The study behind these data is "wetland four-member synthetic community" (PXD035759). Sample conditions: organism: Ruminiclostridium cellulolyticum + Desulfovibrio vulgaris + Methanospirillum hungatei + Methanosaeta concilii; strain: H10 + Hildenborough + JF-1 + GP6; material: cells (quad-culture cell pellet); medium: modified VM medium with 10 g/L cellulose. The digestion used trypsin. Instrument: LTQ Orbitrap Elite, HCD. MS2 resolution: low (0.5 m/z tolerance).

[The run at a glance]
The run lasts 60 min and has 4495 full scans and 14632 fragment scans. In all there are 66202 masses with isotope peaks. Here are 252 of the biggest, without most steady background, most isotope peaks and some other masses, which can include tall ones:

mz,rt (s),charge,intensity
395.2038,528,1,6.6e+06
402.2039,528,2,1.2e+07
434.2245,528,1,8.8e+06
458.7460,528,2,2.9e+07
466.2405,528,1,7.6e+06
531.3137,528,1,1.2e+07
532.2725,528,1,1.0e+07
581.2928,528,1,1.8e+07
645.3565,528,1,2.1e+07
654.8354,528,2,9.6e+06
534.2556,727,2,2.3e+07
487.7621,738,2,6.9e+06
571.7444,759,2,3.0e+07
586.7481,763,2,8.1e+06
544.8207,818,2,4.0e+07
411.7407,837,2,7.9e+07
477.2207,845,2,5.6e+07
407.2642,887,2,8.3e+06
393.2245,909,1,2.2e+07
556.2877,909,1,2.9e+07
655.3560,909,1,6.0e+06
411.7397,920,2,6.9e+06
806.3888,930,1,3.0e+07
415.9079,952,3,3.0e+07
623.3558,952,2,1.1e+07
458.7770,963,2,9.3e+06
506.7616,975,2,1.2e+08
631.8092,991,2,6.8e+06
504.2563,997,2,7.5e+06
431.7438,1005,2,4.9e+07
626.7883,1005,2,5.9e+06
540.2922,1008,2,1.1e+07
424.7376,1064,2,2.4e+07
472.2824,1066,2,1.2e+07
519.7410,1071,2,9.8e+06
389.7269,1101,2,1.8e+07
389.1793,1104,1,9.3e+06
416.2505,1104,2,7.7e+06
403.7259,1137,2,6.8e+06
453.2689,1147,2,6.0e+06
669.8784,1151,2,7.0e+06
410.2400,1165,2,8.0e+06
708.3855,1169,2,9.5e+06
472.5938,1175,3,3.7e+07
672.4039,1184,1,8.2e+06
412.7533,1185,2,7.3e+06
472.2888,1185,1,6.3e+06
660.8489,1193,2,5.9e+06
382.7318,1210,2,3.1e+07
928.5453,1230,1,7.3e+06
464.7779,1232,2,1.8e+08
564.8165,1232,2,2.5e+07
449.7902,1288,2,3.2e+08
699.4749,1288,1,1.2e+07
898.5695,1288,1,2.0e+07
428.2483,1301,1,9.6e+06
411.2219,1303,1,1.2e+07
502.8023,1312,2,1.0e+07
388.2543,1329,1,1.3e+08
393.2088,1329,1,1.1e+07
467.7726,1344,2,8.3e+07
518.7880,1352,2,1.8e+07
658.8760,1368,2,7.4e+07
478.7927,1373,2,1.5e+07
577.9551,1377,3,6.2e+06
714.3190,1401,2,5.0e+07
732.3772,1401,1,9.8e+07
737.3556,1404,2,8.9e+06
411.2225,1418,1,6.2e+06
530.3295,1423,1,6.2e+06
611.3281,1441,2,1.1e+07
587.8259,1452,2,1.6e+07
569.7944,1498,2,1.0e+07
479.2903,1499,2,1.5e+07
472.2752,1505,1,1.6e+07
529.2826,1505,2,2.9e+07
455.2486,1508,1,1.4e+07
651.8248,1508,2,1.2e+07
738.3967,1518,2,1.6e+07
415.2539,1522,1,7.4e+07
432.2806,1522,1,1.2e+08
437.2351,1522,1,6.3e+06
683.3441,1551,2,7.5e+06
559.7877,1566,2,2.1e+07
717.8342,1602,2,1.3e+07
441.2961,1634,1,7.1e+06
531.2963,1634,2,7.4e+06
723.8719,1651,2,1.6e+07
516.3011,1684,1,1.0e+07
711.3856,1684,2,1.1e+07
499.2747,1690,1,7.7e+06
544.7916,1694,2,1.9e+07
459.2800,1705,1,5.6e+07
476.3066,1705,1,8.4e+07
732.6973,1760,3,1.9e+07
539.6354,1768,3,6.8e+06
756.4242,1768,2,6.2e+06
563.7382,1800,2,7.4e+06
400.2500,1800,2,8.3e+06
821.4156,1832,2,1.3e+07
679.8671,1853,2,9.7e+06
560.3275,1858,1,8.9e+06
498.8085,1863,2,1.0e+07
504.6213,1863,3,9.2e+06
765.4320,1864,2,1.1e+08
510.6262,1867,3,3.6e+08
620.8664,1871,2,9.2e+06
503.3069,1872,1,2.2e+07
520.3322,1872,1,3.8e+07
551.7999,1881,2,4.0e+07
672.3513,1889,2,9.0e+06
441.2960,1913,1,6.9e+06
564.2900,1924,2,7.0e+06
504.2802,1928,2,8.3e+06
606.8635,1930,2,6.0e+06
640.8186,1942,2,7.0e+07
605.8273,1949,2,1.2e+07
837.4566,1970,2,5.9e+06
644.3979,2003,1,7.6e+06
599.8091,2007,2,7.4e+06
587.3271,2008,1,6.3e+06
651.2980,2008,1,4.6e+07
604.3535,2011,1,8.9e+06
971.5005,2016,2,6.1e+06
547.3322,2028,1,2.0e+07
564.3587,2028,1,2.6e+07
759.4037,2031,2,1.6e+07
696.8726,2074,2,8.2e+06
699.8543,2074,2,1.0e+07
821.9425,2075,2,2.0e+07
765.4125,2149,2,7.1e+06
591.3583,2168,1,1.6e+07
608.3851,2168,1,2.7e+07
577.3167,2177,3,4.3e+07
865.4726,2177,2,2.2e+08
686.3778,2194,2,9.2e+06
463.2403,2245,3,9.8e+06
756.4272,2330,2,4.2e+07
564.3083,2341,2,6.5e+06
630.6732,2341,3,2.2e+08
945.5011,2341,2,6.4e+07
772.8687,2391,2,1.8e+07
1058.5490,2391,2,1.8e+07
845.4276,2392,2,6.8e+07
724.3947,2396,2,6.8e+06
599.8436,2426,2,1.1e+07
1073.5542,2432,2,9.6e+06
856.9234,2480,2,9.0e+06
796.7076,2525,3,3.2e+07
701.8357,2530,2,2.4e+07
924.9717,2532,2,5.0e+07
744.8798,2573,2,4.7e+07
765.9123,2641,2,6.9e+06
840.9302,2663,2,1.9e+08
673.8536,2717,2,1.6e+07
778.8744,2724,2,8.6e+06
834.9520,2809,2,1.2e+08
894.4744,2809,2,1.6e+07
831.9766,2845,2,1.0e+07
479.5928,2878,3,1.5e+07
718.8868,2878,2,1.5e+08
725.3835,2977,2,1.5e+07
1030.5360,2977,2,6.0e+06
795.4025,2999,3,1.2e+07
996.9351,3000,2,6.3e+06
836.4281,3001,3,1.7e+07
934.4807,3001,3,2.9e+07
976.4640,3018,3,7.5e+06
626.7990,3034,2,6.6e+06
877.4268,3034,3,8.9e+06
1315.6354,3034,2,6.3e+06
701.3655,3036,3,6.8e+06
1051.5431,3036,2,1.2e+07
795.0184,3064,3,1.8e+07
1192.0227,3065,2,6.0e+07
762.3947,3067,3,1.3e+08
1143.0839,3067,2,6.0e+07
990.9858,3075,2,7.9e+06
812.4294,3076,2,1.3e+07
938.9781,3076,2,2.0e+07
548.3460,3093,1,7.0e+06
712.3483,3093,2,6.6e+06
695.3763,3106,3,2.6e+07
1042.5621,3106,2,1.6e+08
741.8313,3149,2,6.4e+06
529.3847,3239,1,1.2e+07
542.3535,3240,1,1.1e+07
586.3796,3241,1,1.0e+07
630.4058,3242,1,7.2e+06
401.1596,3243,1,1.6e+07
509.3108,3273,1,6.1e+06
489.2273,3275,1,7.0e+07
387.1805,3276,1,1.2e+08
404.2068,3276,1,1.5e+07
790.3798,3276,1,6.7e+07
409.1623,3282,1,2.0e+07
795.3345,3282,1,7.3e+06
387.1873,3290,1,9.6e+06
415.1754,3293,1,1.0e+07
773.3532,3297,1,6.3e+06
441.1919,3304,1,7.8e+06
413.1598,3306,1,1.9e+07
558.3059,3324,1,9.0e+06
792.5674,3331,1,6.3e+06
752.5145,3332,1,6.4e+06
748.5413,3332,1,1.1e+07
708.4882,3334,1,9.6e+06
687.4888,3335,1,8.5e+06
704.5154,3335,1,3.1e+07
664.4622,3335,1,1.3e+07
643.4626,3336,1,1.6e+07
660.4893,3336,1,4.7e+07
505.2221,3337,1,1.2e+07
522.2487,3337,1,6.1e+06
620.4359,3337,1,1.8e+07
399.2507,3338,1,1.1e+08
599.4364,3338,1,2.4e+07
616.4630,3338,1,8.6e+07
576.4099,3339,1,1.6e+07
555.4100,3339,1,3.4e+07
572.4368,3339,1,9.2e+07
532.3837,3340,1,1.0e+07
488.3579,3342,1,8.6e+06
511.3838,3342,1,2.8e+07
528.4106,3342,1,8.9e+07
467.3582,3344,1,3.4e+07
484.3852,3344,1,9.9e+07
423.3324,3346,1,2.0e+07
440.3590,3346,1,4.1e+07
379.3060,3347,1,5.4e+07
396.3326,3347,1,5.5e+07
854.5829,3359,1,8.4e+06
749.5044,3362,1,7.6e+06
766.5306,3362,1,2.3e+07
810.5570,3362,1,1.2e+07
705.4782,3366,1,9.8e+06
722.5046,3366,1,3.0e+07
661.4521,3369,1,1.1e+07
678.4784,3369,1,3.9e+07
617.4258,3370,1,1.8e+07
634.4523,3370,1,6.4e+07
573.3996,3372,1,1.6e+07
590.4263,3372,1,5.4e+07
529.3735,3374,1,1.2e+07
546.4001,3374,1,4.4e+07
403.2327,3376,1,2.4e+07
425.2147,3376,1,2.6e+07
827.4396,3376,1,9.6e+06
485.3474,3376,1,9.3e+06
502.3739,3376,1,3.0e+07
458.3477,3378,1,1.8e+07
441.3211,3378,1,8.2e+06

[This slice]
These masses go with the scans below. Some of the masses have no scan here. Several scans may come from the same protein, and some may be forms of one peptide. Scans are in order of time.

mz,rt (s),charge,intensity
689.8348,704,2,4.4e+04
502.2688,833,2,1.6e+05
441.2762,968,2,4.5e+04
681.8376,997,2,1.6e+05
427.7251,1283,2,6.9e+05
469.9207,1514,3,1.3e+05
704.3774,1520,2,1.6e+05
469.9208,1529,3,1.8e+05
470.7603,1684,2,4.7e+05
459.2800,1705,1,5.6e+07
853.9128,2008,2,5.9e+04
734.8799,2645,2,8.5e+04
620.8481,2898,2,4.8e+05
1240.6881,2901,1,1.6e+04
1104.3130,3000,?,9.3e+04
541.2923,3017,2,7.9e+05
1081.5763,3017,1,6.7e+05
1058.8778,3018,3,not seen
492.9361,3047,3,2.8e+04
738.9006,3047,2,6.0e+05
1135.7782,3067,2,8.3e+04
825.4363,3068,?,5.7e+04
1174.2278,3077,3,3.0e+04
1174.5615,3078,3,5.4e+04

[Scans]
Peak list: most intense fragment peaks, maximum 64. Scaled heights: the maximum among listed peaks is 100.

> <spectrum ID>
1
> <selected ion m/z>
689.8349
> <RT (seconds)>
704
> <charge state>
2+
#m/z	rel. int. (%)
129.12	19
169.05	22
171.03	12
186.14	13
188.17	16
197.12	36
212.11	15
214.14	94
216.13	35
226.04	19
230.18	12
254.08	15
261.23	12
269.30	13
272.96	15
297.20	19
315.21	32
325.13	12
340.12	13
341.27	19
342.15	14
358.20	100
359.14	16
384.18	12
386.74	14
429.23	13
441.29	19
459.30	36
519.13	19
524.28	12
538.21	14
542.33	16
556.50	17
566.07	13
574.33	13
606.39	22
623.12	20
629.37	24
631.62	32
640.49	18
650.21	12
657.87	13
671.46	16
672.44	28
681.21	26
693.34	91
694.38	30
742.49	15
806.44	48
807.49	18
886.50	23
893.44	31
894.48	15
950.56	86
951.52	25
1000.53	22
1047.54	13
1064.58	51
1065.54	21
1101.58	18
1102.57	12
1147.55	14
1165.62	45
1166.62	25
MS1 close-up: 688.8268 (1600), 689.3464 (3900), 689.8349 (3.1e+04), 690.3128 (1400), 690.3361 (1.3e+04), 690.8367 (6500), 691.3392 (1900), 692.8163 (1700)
Annotated peaks:
mz,ion
129.12,y1-H2O
186.14,a2
197.12,b2-NH3
214.14,b2
261.23,y2
297.20,b3-H2O
315.21,b3
341.27,y3-NH3
358.20,y3
359.14,y3 isotope
429.23,b4
441.29,y4-H2O
459.30,y4
606.39,y5
640.49,y12++
693.34,y6
694.38,y6 isotope
806.44,y7
807.49,y7 isotope
893.44,y8
894.48,y8 isotope
950.56,y9
951.52,y9 isotope
1047.54,y10-NH3
1064.58,y10
1065.54,y10 isotope
1101.58,b11-NH3
1102.57,b11-NH3 isotope
1147.55,y11-H2O
1165.62,y11
1166.62,y11 isotope
Rank 1: VNTNGSLSM[Oxidation]TPNK (99%)

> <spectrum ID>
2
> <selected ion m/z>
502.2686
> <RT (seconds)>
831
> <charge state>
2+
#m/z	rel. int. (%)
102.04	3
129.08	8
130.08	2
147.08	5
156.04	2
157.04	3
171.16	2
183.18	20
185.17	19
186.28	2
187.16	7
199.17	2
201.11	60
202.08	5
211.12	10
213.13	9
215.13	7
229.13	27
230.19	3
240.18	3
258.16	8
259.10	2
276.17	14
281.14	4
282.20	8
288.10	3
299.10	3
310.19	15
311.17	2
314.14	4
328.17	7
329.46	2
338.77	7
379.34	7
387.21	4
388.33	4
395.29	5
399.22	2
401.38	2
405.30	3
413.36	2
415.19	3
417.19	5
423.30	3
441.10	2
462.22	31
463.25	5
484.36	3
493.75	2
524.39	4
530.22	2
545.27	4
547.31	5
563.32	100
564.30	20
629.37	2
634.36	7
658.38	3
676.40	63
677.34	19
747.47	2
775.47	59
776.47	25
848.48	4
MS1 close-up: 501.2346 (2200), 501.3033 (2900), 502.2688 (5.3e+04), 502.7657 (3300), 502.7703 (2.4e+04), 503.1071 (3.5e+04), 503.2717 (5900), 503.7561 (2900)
Annotated peaks:
mz,ion
102.04,a1
129.08,y1-H2O
147.08,y1
201.11,a2
211.12,b2-H2O
229.13,b2
258.16,y2-H2O
276.17,y2
282.20,y5++
310.19,b3-H2O
328.17,b3
387.21,y3-H2O
405.30,y3
423.30,b4-H2O
462.22,y4
463.25,y4 isotope
524.39,b5-H2O
545.27,y5-H2O
563.32,y5
564.30,y5 isotope
658.38,y6-H2O
676.40,y6
677.34,y6 isotope
775.47,y7
776.47,y7 isotope
Rank 1: EVVITGEEK (99%)

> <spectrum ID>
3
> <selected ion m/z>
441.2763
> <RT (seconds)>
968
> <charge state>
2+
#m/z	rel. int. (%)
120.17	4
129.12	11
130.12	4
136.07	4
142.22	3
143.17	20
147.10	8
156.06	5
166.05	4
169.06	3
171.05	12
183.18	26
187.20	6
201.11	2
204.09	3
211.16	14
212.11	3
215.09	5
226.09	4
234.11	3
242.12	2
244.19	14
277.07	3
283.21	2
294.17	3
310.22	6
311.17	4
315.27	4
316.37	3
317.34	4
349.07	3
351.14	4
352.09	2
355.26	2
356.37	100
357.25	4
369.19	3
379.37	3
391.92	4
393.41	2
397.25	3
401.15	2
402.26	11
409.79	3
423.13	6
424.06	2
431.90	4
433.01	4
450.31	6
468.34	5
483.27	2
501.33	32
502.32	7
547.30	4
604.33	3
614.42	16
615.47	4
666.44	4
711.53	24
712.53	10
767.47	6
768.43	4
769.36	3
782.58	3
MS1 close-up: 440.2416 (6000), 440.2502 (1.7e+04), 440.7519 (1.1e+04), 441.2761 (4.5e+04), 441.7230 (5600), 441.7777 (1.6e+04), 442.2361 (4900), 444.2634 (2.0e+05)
Annotated peaks:
mz,ion
129.12,y1-H2O
143.17,a2
147.10,y1
171.05,b2
244.19,y2
315.27,y3
356.37,y7++
402.26,y4
483.27,y5-H2O
501.33,y5
502.32,y5 isotope
614.42,y6
615.47,y6 isotope
711.53,y7
712.53,y7 isotope
782.58,y8
Rank 1: VAPIVSAPK (99%)

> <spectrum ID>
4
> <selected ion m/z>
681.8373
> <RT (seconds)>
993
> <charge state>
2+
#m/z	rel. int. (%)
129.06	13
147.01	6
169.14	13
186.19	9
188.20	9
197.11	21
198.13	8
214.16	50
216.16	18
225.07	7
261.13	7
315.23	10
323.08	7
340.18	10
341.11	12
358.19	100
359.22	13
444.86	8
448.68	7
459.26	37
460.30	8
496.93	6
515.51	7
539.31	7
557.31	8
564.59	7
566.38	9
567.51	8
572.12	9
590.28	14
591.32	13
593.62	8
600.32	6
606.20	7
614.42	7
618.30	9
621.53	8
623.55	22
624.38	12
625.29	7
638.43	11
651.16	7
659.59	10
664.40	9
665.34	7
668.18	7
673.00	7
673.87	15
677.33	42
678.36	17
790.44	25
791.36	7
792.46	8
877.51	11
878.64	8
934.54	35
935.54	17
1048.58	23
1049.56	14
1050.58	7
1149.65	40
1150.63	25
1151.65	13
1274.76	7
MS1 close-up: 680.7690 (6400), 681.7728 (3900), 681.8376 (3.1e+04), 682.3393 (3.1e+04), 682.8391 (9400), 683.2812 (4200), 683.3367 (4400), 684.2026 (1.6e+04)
Compared with scan 1, this peptide measures about 16.00 Da lighter. The peaks in common include that scan's b2, b3, y2, y3 and y4. Moved by the same mass: scan 1's y5 to 590.28, y6 to 677.33, y7 to 790.44, y8 to 877.51, y9 to 934.54.
Annotated peaks:
mz,ion
129.06,y1-H2O
147.01,y1
186.19,a2
197.11,b2-NH3
214.16,b2
261.13,y2
315.23,b3
340.18,y3-H2O
341.11,y3-NH3
358.19,y3
359.22,y3 isotope
459.26,y4
460.30,y4 isotope
566.38,y11-H2O++
590.28,y5
623.55,y12-H2O++
673.00,precursor-H2O++
677.33,y6
678.36,y6 isotope
790.44,y7
791.36,y7 isotope
877.51,y8
878.64,y8 isotope
934.54,y9
935.54,y9 isotope
1048.58,y10
1049.56,y10 isotope
1149.65,y11
1150.63,y11 isotope
Rank 1: VNTNGSLSMTPNK (99%)

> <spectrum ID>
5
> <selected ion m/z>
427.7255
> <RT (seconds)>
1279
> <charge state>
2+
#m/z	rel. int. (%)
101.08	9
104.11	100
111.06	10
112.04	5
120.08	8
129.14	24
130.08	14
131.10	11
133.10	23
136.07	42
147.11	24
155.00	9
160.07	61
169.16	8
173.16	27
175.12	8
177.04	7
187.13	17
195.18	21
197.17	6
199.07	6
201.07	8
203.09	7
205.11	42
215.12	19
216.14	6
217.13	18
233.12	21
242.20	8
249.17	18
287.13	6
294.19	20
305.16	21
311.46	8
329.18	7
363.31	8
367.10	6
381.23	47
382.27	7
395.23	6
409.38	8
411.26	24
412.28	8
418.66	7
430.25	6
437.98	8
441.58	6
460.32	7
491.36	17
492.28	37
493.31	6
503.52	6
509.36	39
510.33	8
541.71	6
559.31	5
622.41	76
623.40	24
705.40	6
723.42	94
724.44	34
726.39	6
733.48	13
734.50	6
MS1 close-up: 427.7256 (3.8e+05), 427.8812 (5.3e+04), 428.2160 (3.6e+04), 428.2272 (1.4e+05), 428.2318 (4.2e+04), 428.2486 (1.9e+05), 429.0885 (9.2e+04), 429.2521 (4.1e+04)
Annotated peaks:
mz,ion
120.08,Imm-F
129.14,y1-H2O
147.11,y1
205.11,a2
215.12,b2-H2O
233.12,b2
294.19,y2
363.31,y3-H2O
381.23,y3
382.27,y3 isotope
492.28,y4-NH3
493.31,y4-NH3 isotope
509.36,y4
510.33,y4 isotope
622.41,y5
623.40,y5 isotope
705.40,y6-H2O
723.42,y6
724.44,y6 isotope
Rank 1: MTIQSFK (99%)

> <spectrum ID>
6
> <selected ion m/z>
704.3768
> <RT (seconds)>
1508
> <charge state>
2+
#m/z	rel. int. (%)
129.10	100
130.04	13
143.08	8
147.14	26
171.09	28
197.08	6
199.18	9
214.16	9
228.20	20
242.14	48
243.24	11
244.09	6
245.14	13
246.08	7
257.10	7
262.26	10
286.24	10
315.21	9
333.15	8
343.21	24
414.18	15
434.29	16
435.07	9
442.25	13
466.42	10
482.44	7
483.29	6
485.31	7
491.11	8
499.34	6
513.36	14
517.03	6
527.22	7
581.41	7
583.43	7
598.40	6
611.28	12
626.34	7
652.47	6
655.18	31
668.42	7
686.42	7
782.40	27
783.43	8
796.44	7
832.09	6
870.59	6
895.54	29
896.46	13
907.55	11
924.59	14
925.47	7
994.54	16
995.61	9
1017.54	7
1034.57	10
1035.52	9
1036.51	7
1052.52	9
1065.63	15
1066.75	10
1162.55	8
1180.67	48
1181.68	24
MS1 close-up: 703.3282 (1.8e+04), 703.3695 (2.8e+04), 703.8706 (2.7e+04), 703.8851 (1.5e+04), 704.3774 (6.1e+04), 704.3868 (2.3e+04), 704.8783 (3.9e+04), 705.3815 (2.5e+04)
Annotated peaks:
mz,ion
129.10,y1-H2O
147.14,y1
228.20,b2
245.14,y2-NH3
262.26,y2
315.21,a3 or y3-H2O
333.15,y3
343.21,b3
414.18,b4
434.29,y4
485.31,a5
513.36,b5
581.41,y5
598.40,a6
626.34,b6
655.18,y12++
668.42,y6
782.40,y7
783.43,y7 isotope
895.54,y8
896.46,y8 isotope
994.54,y9
995.61,y9 isotope
1065.63,y10
1066.75,y10 isotope
1162.55,y11-H2O
1180.67,y11
1181.68,y11 isotope
Rank 1: VKDAVINSFTADK (99%)

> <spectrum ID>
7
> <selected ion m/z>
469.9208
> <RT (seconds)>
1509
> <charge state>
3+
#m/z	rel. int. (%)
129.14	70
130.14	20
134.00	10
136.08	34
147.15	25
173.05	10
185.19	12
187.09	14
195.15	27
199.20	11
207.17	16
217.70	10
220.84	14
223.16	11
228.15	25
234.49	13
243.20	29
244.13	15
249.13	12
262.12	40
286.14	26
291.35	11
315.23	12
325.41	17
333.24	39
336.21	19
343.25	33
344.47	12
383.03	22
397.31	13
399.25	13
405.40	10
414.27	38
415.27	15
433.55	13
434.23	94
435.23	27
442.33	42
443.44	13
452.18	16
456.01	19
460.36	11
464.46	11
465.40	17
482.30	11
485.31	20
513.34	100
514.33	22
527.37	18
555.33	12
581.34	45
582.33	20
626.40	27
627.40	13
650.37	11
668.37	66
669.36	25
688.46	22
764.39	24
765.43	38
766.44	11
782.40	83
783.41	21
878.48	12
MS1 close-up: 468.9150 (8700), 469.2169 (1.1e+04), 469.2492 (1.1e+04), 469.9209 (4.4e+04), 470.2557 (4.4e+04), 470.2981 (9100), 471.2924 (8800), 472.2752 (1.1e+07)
Same neutral mass as scan 6, in a different charge state and at about the same time. The peaks in common include scan 6's b6, y1, y2, y3, y4, y5, y6 and y7.
Annotated peaks:
mz,ion
129.14,y1-H2O
147.15,y1
228.15,b2
262.12,y2
291.35,y5++
315.23,a3 or y3-H2O
333.24,y3
343.25,b3
405.40,b8-H2O++
414.27,b4 or b8++
434.23,y4
435.23,y4 isotope
485.31,a5
513.34,b5
514.33,b5 isotope
581.34,y5
582.33,y5 isotope
626.40,b6
627.40,b6 isotope
668.37,y6
669.36,y6 isotope
782.40,y7
783.41,y7 isotope
878.48,y8-NH3
Rank 1: VKDAVINSFTADK (99%)

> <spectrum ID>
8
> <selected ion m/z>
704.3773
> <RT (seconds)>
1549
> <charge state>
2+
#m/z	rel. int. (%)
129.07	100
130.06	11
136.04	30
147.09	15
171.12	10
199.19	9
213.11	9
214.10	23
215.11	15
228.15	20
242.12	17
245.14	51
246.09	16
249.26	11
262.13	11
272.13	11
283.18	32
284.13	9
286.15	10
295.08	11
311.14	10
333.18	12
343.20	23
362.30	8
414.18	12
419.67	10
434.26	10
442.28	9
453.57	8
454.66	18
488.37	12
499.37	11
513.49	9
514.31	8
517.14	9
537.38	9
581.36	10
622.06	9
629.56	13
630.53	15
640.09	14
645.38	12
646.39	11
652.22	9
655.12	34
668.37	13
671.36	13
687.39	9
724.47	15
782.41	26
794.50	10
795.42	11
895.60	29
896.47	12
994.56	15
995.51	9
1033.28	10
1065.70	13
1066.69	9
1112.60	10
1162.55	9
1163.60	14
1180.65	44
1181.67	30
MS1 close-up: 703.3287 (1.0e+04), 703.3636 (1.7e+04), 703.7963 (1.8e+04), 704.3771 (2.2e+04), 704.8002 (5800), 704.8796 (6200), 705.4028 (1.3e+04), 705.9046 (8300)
The same neutral mass as scan 7, in a different charge state. Shared peaks include that scan's b3, y1, y2, y3, y4, y5, y6 and y7.
Annotated peaks:
mz,ion
129.07,y1-H2O
147.09,y1
228.15,b2
245.14,y2-NH3
262.13,y2
333.18,y3
343.20,b3
414.18,b4
434.26,y4
581.36,y5
655.12,y12++
668.37,y6
782.41,y7
895.60,y8
896.47,y8 isotope
994.56,y9
995.51,y9 isotope
1065.70,y10
1066.69,y10 isotope
1163.60,y11-NH3
1180.65,y11
1181.67,y11 isotope
Rank 1: VKDAVINSFTADK (99%)

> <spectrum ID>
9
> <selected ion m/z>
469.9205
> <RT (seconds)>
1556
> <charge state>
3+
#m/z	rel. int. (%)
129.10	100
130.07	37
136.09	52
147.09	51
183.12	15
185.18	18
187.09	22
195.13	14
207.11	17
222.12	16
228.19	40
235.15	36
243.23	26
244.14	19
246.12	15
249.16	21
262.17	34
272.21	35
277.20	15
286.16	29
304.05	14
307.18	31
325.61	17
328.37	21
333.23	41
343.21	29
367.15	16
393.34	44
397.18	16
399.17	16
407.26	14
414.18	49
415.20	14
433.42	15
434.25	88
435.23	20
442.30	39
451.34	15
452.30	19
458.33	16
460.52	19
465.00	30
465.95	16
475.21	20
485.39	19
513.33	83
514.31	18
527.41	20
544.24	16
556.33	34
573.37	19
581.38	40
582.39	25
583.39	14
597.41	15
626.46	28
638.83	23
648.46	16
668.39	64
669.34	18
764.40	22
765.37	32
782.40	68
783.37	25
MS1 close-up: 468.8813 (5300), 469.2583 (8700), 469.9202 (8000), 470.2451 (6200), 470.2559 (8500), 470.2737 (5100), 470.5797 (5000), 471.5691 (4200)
The same neutral mass as scan 8, at another charge and at about the same time. Recurring here: that scan's b3, y1, y2, y3, y4, y5, y6 and y7.
Annotated peaks:
mz,ion
129.10,y1-H2O
147.09,y1
228.19,b2
262.17,y2
333.23,y3
343.21,b3
414.18,b4 or b8++
434.25,y4
435.23,y4 isotope
513.33,b5
514.31,b5 isotope
581.38,y5
626.46,b6
668.39,y6
669.34,y6 isotope
782.40,y7
783.37,y7 isotope
Rank 1: VKDAVINSFTADK (99%)

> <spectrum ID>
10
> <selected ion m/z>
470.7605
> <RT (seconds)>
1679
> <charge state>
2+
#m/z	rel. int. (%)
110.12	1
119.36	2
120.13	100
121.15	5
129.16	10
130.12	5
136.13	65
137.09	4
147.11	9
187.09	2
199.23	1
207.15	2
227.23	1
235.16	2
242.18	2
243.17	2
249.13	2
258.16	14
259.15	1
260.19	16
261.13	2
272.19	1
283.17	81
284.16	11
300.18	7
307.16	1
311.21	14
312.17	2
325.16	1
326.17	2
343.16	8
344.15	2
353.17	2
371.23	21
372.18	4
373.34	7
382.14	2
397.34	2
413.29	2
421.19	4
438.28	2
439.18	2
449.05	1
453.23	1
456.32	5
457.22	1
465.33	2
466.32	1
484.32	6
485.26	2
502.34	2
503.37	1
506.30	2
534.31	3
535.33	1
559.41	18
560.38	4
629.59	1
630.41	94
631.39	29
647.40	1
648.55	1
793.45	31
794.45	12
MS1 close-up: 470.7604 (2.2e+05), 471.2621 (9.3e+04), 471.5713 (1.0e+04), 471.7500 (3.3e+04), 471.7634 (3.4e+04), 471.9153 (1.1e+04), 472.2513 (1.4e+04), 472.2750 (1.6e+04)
Annotated peaks:
mz,ion
129.16,y1-H2O
136.13,Imm-Y
147.11,y1
242.18,y2-H2O
243.17,y2-NH3
260.19,y2
283.17,a2
311.21,b2
373.34,y3
421.19,b4-H2O
439.18,b4
484.32,y4-H2O
485.26,y4-H2O isotope
559.41,y5
560.38,y5 isotope
630.41,y6
631.39,y6 isotope
793.45,y7
794.45,b7
Rank 1: FYAGEIIK (99%)

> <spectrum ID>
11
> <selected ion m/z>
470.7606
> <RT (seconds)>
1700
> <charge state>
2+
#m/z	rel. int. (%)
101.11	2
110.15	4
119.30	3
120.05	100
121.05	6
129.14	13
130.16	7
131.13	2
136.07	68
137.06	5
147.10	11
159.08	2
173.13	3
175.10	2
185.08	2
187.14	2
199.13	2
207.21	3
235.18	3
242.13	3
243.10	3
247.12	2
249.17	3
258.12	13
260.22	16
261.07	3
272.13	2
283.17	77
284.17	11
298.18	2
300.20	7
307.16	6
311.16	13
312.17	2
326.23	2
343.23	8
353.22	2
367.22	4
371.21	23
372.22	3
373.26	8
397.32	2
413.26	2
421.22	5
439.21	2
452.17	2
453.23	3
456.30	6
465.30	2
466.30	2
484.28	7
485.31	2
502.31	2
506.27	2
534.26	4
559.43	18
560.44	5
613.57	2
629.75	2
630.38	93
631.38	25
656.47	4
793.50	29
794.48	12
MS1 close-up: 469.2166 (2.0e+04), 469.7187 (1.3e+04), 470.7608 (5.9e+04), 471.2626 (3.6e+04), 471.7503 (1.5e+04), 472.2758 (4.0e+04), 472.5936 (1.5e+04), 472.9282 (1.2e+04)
The same precursor as scan 10 and at about the same time. The peaks in common include scan 10's b2, b4, y1, y2, y3, y5, y6 and y7.
Annotated peaks:
mz,ion
129.14,y1-H2O
136.07,Imm-Y
147.10,y1
260.22,y2
283.17,a2
311.16,b2
373.26,y3
421.22,b4-H2O
439.21,b4
484.28,y4-H2O
502.31,y4
559.43,y5
560.44,y5 isotope
630.38,y6
631.38,y6 isotope
793.50,y7
Rank 1: FYAGEIIK (99%)

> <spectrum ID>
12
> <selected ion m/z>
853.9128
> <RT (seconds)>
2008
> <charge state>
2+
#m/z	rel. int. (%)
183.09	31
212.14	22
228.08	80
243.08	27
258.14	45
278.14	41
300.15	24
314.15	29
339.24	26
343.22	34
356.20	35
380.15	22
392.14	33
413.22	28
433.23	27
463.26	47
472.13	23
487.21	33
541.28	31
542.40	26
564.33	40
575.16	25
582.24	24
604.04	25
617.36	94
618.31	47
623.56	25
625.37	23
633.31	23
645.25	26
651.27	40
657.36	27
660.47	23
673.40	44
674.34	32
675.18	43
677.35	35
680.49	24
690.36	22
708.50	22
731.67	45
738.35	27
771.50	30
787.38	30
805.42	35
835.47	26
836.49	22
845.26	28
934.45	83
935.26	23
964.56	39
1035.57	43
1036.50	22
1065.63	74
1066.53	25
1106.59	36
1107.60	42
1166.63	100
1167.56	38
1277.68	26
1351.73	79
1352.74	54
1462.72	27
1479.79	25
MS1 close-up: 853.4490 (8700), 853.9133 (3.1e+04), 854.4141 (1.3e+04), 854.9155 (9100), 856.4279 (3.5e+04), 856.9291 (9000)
Annotated peaks:
mz,ion
228.08,b2
278.14,y2
339.24,b3-NH3
356.20,b3
392.14,y3
413.22,b4
463.26,y4
541.28,b5
564.33,y5
625.37,b6-NH3
677.35,y6
787.38,y7-H2O
805.42,y7
845.26,precursor-H2O++
934.45,y8
935.26,y8 isotope
1065.63,y9
1066.53,y9 isotope
1166.63,y10
1167.56,y10 isotope
1277.68,y11-NH3
1351.73,y12
1352.74,y12 isotope
1462.72,y13-NH3
1479.79,y13
Rank 1: LNQGQTMEQLTANMK (99%)

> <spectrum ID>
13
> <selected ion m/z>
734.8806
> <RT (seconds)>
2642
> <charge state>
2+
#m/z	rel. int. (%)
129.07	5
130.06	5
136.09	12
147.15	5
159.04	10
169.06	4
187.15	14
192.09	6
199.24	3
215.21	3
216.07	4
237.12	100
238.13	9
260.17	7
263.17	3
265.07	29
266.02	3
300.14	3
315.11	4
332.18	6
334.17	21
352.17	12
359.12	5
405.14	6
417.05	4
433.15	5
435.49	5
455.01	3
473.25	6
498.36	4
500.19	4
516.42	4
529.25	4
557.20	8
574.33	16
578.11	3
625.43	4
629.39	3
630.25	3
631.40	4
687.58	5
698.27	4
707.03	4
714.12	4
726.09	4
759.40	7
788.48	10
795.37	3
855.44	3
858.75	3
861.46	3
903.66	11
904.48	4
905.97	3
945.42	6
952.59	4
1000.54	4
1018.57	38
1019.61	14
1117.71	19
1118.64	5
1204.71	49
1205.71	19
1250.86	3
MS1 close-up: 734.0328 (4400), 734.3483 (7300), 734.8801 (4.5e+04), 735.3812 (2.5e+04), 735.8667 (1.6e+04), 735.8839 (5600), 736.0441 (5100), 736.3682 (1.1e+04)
Annotated peaks:
mz,ion
129.07,y1-H2O
130.06,y1-NH3
136.09,Imm-Y
147.15,y1
237.12,a2
260.17,y2
265.07,b2
334.17,b3-H2O
352.17,b3
359.12,y3
433.15,b4-H2O
473.25,y4
574.33,y5
687.58,y6
788.48,y7
903.66,y8
904.48,y8 isotope
1000.54,y9-H2O
1018.57,y9
1019.61,y9 isotope
1117.71,y10
1118.64,y10 isotope
1204.71,y11
1205.71,y11 isotope
Rank 1: TYSVDDTITNVLK (99%)

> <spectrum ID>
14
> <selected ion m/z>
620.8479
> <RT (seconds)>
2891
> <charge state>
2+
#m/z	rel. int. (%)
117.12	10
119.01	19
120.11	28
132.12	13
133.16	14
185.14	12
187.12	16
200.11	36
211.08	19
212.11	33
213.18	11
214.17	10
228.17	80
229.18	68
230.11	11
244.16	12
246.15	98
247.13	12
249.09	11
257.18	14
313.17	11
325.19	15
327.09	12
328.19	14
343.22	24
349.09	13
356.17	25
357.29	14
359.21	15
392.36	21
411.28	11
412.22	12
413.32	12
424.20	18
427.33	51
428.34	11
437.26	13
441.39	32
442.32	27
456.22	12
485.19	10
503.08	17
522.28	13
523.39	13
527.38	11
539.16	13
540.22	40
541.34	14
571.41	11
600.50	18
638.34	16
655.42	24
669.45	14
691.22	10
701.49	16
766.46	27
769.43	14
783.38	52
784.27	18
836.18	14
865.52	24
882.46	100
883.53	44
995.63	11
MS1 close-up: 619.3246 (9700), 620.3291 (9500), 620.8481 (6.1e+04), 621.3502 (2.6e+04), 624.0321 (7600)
Annotated peaks:
mz,ion
132.12,y1
200.11,a2
211.08,b2-NH3
228.17,b2
246.15,y2
328.19,a3
356.17,b3
359.21,y3
427.33,b4
428.34,b4 isotope
522.28,b5-H2O
540.22,b5
541.34,b5 isotope
669.45,b6
701.49,y6
766.46,b7-NH3
783.38,b7
784.27,b7 isotope
865.52,b8-NH3
882.46,b8
883.53,b8 isotope
995.63,b9
Rank 1: VQQAIENVINL (99%)

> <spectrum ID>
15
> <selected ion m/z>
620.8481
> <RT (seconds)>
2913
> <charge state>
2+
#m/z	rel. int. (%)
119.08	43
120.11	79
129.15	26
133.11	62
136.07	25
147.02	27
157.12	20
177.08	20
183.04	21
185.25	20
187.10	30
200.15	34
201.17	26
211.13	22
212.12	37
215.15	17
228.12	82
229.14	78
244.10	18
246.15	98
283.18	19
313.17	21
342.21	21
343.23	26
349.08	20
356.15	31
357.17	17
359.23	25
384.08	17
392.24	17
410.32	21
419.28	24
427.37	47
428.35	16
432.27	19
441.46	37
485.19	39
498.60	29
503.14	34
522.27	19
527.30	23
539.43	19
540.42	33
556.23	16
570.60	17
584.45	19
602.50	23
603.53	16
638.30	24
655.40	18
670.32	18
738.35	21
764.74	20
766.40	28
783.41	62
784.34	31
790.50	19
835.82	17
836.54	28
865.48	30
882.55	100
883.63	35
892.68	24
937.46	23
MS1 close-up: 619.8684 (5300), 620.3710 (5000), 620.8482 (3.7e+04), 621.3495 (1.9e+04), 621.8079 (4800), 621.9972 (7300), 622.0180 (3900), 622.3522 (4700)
The same precursor as scan 14 and at about the same time. The peaks in common include scan 14's b2, b3, b4, b5, b7, b8, y2 and y3.
Annotated peaks:
mz,ion
200.15,a2
211.13,b2-NH3
228.12,b2
246.15,y2
342.21,y3-NH3
356.15,b3
359.23,y3
410.32,b4-NH3
427.37,b4
428.35,b4 isotope
522.27,b5-H2O
540.42,b5
766.40,b7-NH3
783.41,b7
784.34,b7 isotope
865.48,b8-NH3
882.55,b8
883.63,b8 isotope
Rank 1: VQQAIENVINL (99%)

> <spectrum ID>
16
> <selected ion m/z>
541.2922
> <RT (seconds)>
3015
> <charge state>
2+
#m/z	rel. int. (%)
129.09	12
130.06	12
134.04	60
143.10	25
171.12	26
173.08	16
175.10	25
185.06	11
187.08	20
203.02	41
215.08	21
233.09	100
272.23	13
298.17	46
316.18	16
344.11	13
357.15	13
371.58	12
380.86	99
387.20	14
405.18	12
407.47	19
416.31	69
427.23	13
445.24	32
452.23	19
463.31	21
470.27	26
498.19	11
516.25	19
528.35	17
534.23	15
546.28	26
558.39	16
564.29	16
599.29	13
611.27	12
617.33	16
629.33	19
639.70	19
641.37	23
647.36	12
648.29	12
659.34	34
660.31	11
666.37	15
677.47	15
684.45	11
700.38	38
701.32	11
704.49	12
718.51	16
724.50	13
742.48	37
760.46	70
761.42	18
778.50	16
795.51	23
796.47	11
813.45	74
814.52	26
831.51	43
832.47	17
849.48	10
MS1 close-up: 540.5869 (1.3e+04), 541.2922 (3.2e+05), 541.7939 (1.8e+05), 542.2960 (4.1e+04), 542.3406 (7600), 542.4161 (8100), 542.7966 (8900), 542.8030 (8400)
Annotated peaks:
mz,ion
134.04,y1
175.10,a2
185.06,b2-H2O
203.02,b2
215.08,y2-H2O
233.09,y2
298.17,b3-H2O
316.18,b3
387.20,y4-H2O
405.18,y4
445.24,b4-H2O
463.31,b4
546.28,b5-H2O
564.29,b5
659.34,b6-H2O
660.31,b6-H2O isotope
677.47,b6
760.46,b7-H2O
761.42,b7-H2O isotope
778.50,b7
831.51,b8-H2O
832.47,b8-H2O isotope
849.48,b8
Rank 1: TTIFTLTAVD (99%)

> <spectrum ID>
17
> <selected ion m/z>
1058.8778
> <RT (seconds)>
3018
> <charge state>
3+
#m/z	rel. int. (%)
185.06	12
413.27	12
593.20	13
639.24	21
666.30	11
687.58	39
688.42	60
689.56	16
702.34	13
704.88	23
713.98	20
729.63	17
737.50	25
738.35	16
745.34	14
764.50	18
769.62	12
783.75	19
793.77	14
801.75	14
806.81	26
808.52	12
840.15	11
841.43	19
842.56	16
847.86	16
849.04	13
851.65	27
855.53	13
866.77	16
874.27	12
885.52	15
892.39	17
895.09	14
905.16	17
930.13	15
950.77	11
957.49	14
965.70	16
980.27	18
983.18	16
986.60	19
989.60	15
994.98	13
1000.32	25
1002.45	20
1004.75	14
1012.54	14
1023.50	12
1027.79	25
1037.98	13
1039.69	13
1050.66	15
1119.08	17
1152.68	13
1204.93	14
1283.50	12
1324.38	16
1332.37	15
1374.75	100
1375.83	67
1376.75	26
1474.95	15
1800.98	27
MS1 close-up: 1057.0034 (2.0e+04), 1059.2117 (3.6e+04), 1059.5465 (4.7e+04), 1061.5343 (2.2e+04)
Annotated peaks: none made
Rank 1: no reliable match

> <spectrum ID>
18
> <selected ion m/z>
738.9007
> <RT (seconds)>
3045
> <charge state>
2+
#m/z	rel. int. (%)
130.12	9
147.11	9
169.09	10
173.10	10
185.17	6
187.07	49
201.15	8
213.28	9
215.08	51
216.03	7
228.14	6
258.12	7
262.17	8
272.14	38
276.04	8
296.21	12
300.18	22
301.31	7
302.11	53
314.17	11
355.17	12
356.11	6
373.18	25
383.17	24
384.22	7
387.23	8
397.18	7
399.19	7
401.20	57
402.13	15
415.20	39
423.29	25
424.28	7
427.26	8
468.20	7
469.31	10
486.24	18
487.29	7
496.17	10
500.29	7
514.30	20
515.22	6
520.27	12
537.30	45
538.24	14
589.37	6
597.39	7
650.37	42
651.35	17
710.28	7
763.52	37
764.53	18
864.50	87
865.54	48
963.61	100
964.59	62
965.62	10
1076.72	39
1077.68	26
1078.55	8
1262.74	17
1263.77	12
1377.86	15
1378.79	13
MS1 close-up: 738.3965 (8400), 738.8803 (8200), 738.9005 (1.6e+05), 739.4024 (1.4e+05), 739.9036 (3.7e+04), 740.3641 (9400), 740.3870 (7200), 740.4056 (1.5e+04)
Annotated peaks:
mz,ion
130.12,y1-NH3
147.11,y1
187.07,a2
215.08,b2
258.12,y2-H2O
272.14,b3
373.18,a4
383.17,b4-H2O
401.20,b4
402.13,b4 isotope
423.29,y3
424.28,y3 isotope
486.24,a5
496.17,b5-H2O
514.30,b5
515.22,b5 isotope
520.27,y4-NH3
537.30,y4
538.24,y4 isotope
650.37,y5
651.35,y5 isotope
763.52,y6
764.53,y6 isotope
864.50,y7
865.54,y7 isotope
963.61,y8
964.59,y8 isotope
1076.72,y9
1077.68,y9 isotope
1262.74,y11
1263.77,y11 isotope
1377.86,y12
1378.79,y12 isotope
Rank 1: VDGEIVTLLNFEK (99%)

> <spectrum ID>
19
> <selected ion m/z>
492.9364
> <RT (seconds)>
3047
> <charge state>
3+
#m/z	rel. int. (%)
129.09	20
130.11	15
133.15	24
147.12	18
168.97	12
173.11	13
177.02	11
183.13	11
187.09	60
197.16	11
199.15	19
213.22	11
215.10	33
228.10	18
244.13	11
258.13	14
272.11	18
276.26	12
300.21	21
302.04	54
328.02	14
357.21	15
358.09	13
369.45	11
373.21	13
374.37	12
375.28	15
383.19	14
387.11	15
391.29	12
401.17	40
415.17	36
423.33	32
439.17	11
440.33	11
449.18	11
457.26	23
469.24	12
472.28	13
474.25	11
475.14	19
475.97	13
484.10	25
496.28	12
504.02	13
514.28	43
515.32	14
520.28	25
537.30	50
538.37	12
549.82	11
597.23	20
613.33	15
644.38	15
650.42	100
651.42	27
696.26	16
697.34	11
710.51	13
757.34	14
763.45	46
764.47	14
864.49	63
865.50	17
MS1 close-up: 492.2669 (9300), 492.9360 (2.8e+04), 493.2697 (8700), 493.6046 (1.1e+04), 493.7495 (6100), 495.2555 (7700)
The same neutral mass as scan 18, at another charge and at about the same time. The peaks in common include scan 18's b4, b5, y1, y3, y4, y5, y6 and y7.
Annotated peaks:
mz,ion
129.09,y1-H2O
147.12,y1
187.09,a2
215.10,b2
244.13,a3
258.13,y2-H2O
272.11,b3
276.26,y2
373.21,a4 or y6-H2O++
383.19,b4-H2O
401.17,b4
423.33,y3
496.28,b5-H2O
514.28,b5
515.32,b5 isotope
520.28,y4-NH3
537.30,y4
538.37,y4 isotope
613.33,b6
650.42,y5
651.42,y5 isotope
763.45,y6
764.47,y6 isotope
864.49,y7
865.50,y7 isotope
Rank 1: VDGEIVTLLNFEK (99%)

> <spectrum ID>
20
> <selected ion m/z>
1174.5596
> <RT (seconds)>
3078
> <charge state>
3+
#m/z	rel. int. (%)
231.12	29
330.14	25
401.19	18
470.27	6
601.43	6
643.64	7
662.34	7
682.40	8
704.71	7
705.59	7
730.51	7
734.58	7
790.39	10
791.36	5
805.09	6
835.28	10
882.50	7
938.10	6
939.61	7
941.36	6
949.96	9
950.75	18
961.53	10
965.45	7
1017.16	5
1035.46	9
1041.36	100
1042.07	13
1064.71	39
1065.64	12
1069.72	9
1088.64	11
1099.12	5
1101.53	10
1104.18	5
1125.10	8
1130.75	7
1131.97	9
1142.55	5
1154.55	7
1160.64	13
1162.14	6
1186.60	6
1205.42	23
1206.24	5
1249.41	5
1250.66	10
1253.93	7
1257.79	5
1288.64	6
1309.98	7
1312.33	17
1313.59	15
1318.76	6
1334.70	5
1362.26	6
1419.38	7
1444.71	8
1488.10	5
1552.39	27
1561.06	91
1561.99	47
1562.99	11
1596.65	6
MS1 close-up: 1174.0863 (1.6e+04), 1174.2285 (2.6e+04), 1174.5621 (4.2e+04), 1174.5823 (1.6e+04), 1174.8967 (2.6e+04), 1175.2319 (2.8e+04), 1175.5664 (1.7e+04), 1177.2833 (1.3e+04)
Annotated peaks:
mz,ion
231.12,b2
330.14,b3
401.19,b4
470.27,a5
601.43,y11++
662.34,y6
790.39,y7
791.36,y7 isotope
1035.46,y29-H2O+++ or y29-NH3+++
1041.36,y29+++
1064.71,y30+++
1088.64,y10
1162.14,y21++
1205.42,y22++
1288.64,y12
1362.26,y25++
1444.71,y14
1552.39,y29-H2O++
1561.06,y29++
1596.65,y30++
Rank 1: TEVAPGEDVTLSWDVFN[Deamidated]TDGVSINALKGDNNDK (45%); TEVAPGEDVTLSWDVFNTDGVSINALKGDNNDK with an M+1 precursor (25%)

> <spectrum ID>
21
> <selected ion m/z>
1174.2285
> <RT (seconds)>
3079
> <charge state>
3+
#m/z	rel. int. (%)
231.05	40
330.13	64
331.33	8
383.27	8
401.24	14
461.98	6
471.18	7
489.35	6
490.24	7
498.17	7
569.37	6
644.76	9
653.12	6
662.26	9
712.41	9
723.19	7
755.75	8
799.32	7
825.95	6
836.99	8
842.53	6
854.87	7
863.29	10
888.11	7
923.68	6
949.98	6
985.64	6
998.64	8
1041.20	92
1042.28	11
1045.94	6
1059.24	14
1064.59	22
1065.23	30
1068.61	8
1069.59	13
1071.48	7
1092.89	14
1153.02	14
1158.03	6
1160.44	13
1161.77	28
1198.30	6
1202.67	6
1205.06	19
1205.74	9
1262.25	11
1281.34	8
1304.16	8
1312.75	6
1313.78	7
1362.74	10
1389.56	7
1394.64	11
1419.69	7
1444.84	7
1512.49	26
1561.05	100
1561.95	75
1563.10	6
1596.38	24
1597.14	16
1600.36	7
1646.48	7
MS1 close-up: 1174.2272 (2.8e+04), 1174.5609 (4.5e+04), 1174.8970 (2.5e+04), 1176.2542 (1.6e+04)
Annotated peaks:
mz,ion
231.05,b2
330.13,b3
383.27,b4-H2O
401.24,b4
490.24,y4
498.17,b5
644.76,y12++
662.26,y6
799.32,b8
888.11,y17++
1041.20,y29+++
1064.59,y30+++
1068.61,y20++
1071.48,y10-NH3
1153.02,y21-NH3++ or y21-H2O++
1160.44,b22++
1161.77,y21++
1205.06,y22++
1444.84,y14
1512.49,y28++
1561.05,y29++
1596.38,y30++
Rank 1: TEVAPGEDVTLSWDVFNTDGVSINALKGDNNDK (90%)

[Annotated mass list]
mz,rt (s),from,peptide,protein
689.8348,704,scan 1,VNTNGSLSM[Oxidation]TPNK,HYR domain-containing protein (B8I0G1)
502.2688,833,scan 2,EVVITGEEK,HYR domain-containing protein (B8I0G1)
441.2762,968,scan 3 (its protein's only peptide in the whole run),VAPIVSAPK,"Extracellular protein, putative (F4BV39) (rests on one peptide)"
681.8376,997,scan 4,VNTNGSLSMTPNK,HYR domain-containing protein (B8I0G1)
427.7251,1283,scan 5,MTIQSFK,Uncharacterized protein (B8I117)
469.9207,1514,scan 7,VKDAVINSFTADK,HYR domain-containing protein (B8I0G1)
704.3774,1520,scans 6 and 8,VKDAVINSFTADK,HYR domain-containing protein (B8I0G1)
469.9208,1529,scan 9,VKDAVINSFTADK,HYR domain-containing protein (B8I0G1)
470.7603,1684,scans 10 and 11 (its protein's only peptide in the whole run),FYAGEIIK,Flavin reductase like domain-containing protein (B8I9D9) (rests on one peptide)
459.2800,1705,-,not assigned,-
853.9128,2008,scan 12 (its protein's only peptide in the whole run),LNQGQTMEQLTANMK,Peptidase M23 (B8I8M3) (rests on one peptide)
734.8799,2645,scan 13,TYSVDDTITNVLK,Uncharacterized protein (B8I117)
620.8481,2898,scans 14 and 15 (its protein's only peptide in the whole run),VQQAIENVINL,Stage 0 sporulation protein A homolog (B8I301) (rests on one peptide)
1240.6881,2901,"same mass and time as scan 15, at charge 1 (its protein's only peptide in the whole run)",VQQAIENVINL,Stage 0 sporulation protein A homolog (B8I301) (rests on one peptide)
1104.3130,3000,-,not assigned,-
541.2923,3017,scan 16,TTIFTLTAVD,HYR domain-containing protein (B8I0G1)
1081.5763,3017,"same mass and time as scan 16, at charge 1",TTIFTLTAVD,HYR domain-containing protein (B8I0G1)
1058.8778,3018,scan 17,not assigned,-
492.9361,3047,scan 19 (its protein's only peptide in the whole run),VDGEIVTLLNFEK,CheW protein (B8I3M9) (rests on one peptide)
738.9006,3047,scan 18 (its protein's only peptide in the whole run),VDGEIVTLLNFEK,CheW protein (B8I3M9) (rests on one peptide)
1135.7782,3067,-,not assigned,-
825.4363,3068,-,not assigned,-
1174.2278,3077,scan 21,TEVAPGEDVTLSWDVFNTDGVSINALKGDNNDK,HYR domain-containing protein (B8I0G1)
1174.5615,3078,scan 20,TEVAPGEDVTLSWDVFN[Deamidated]TDGVSINALKGDNNDK (only a guess),"HYR domain-containing protein (B8I0G1), if the peptide is right"

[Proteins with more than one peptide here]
- Scans 1, 2, 4, 6, 7, 8, 9, 16 and 21: 5 peptides of HYR domain-containing protein (Ccel_3197, B8I0G1). These scans cover residues 65-73, 126-158, 196-208 and 399-421 of its 438 residues. Scan 20 may belong here too.
- Scans 5 and 13: 2 peptides of Uncharacterized protein (Ccel_3037, B8I117). These scans cover residues 24-36 and 70-76 of its 101 residues.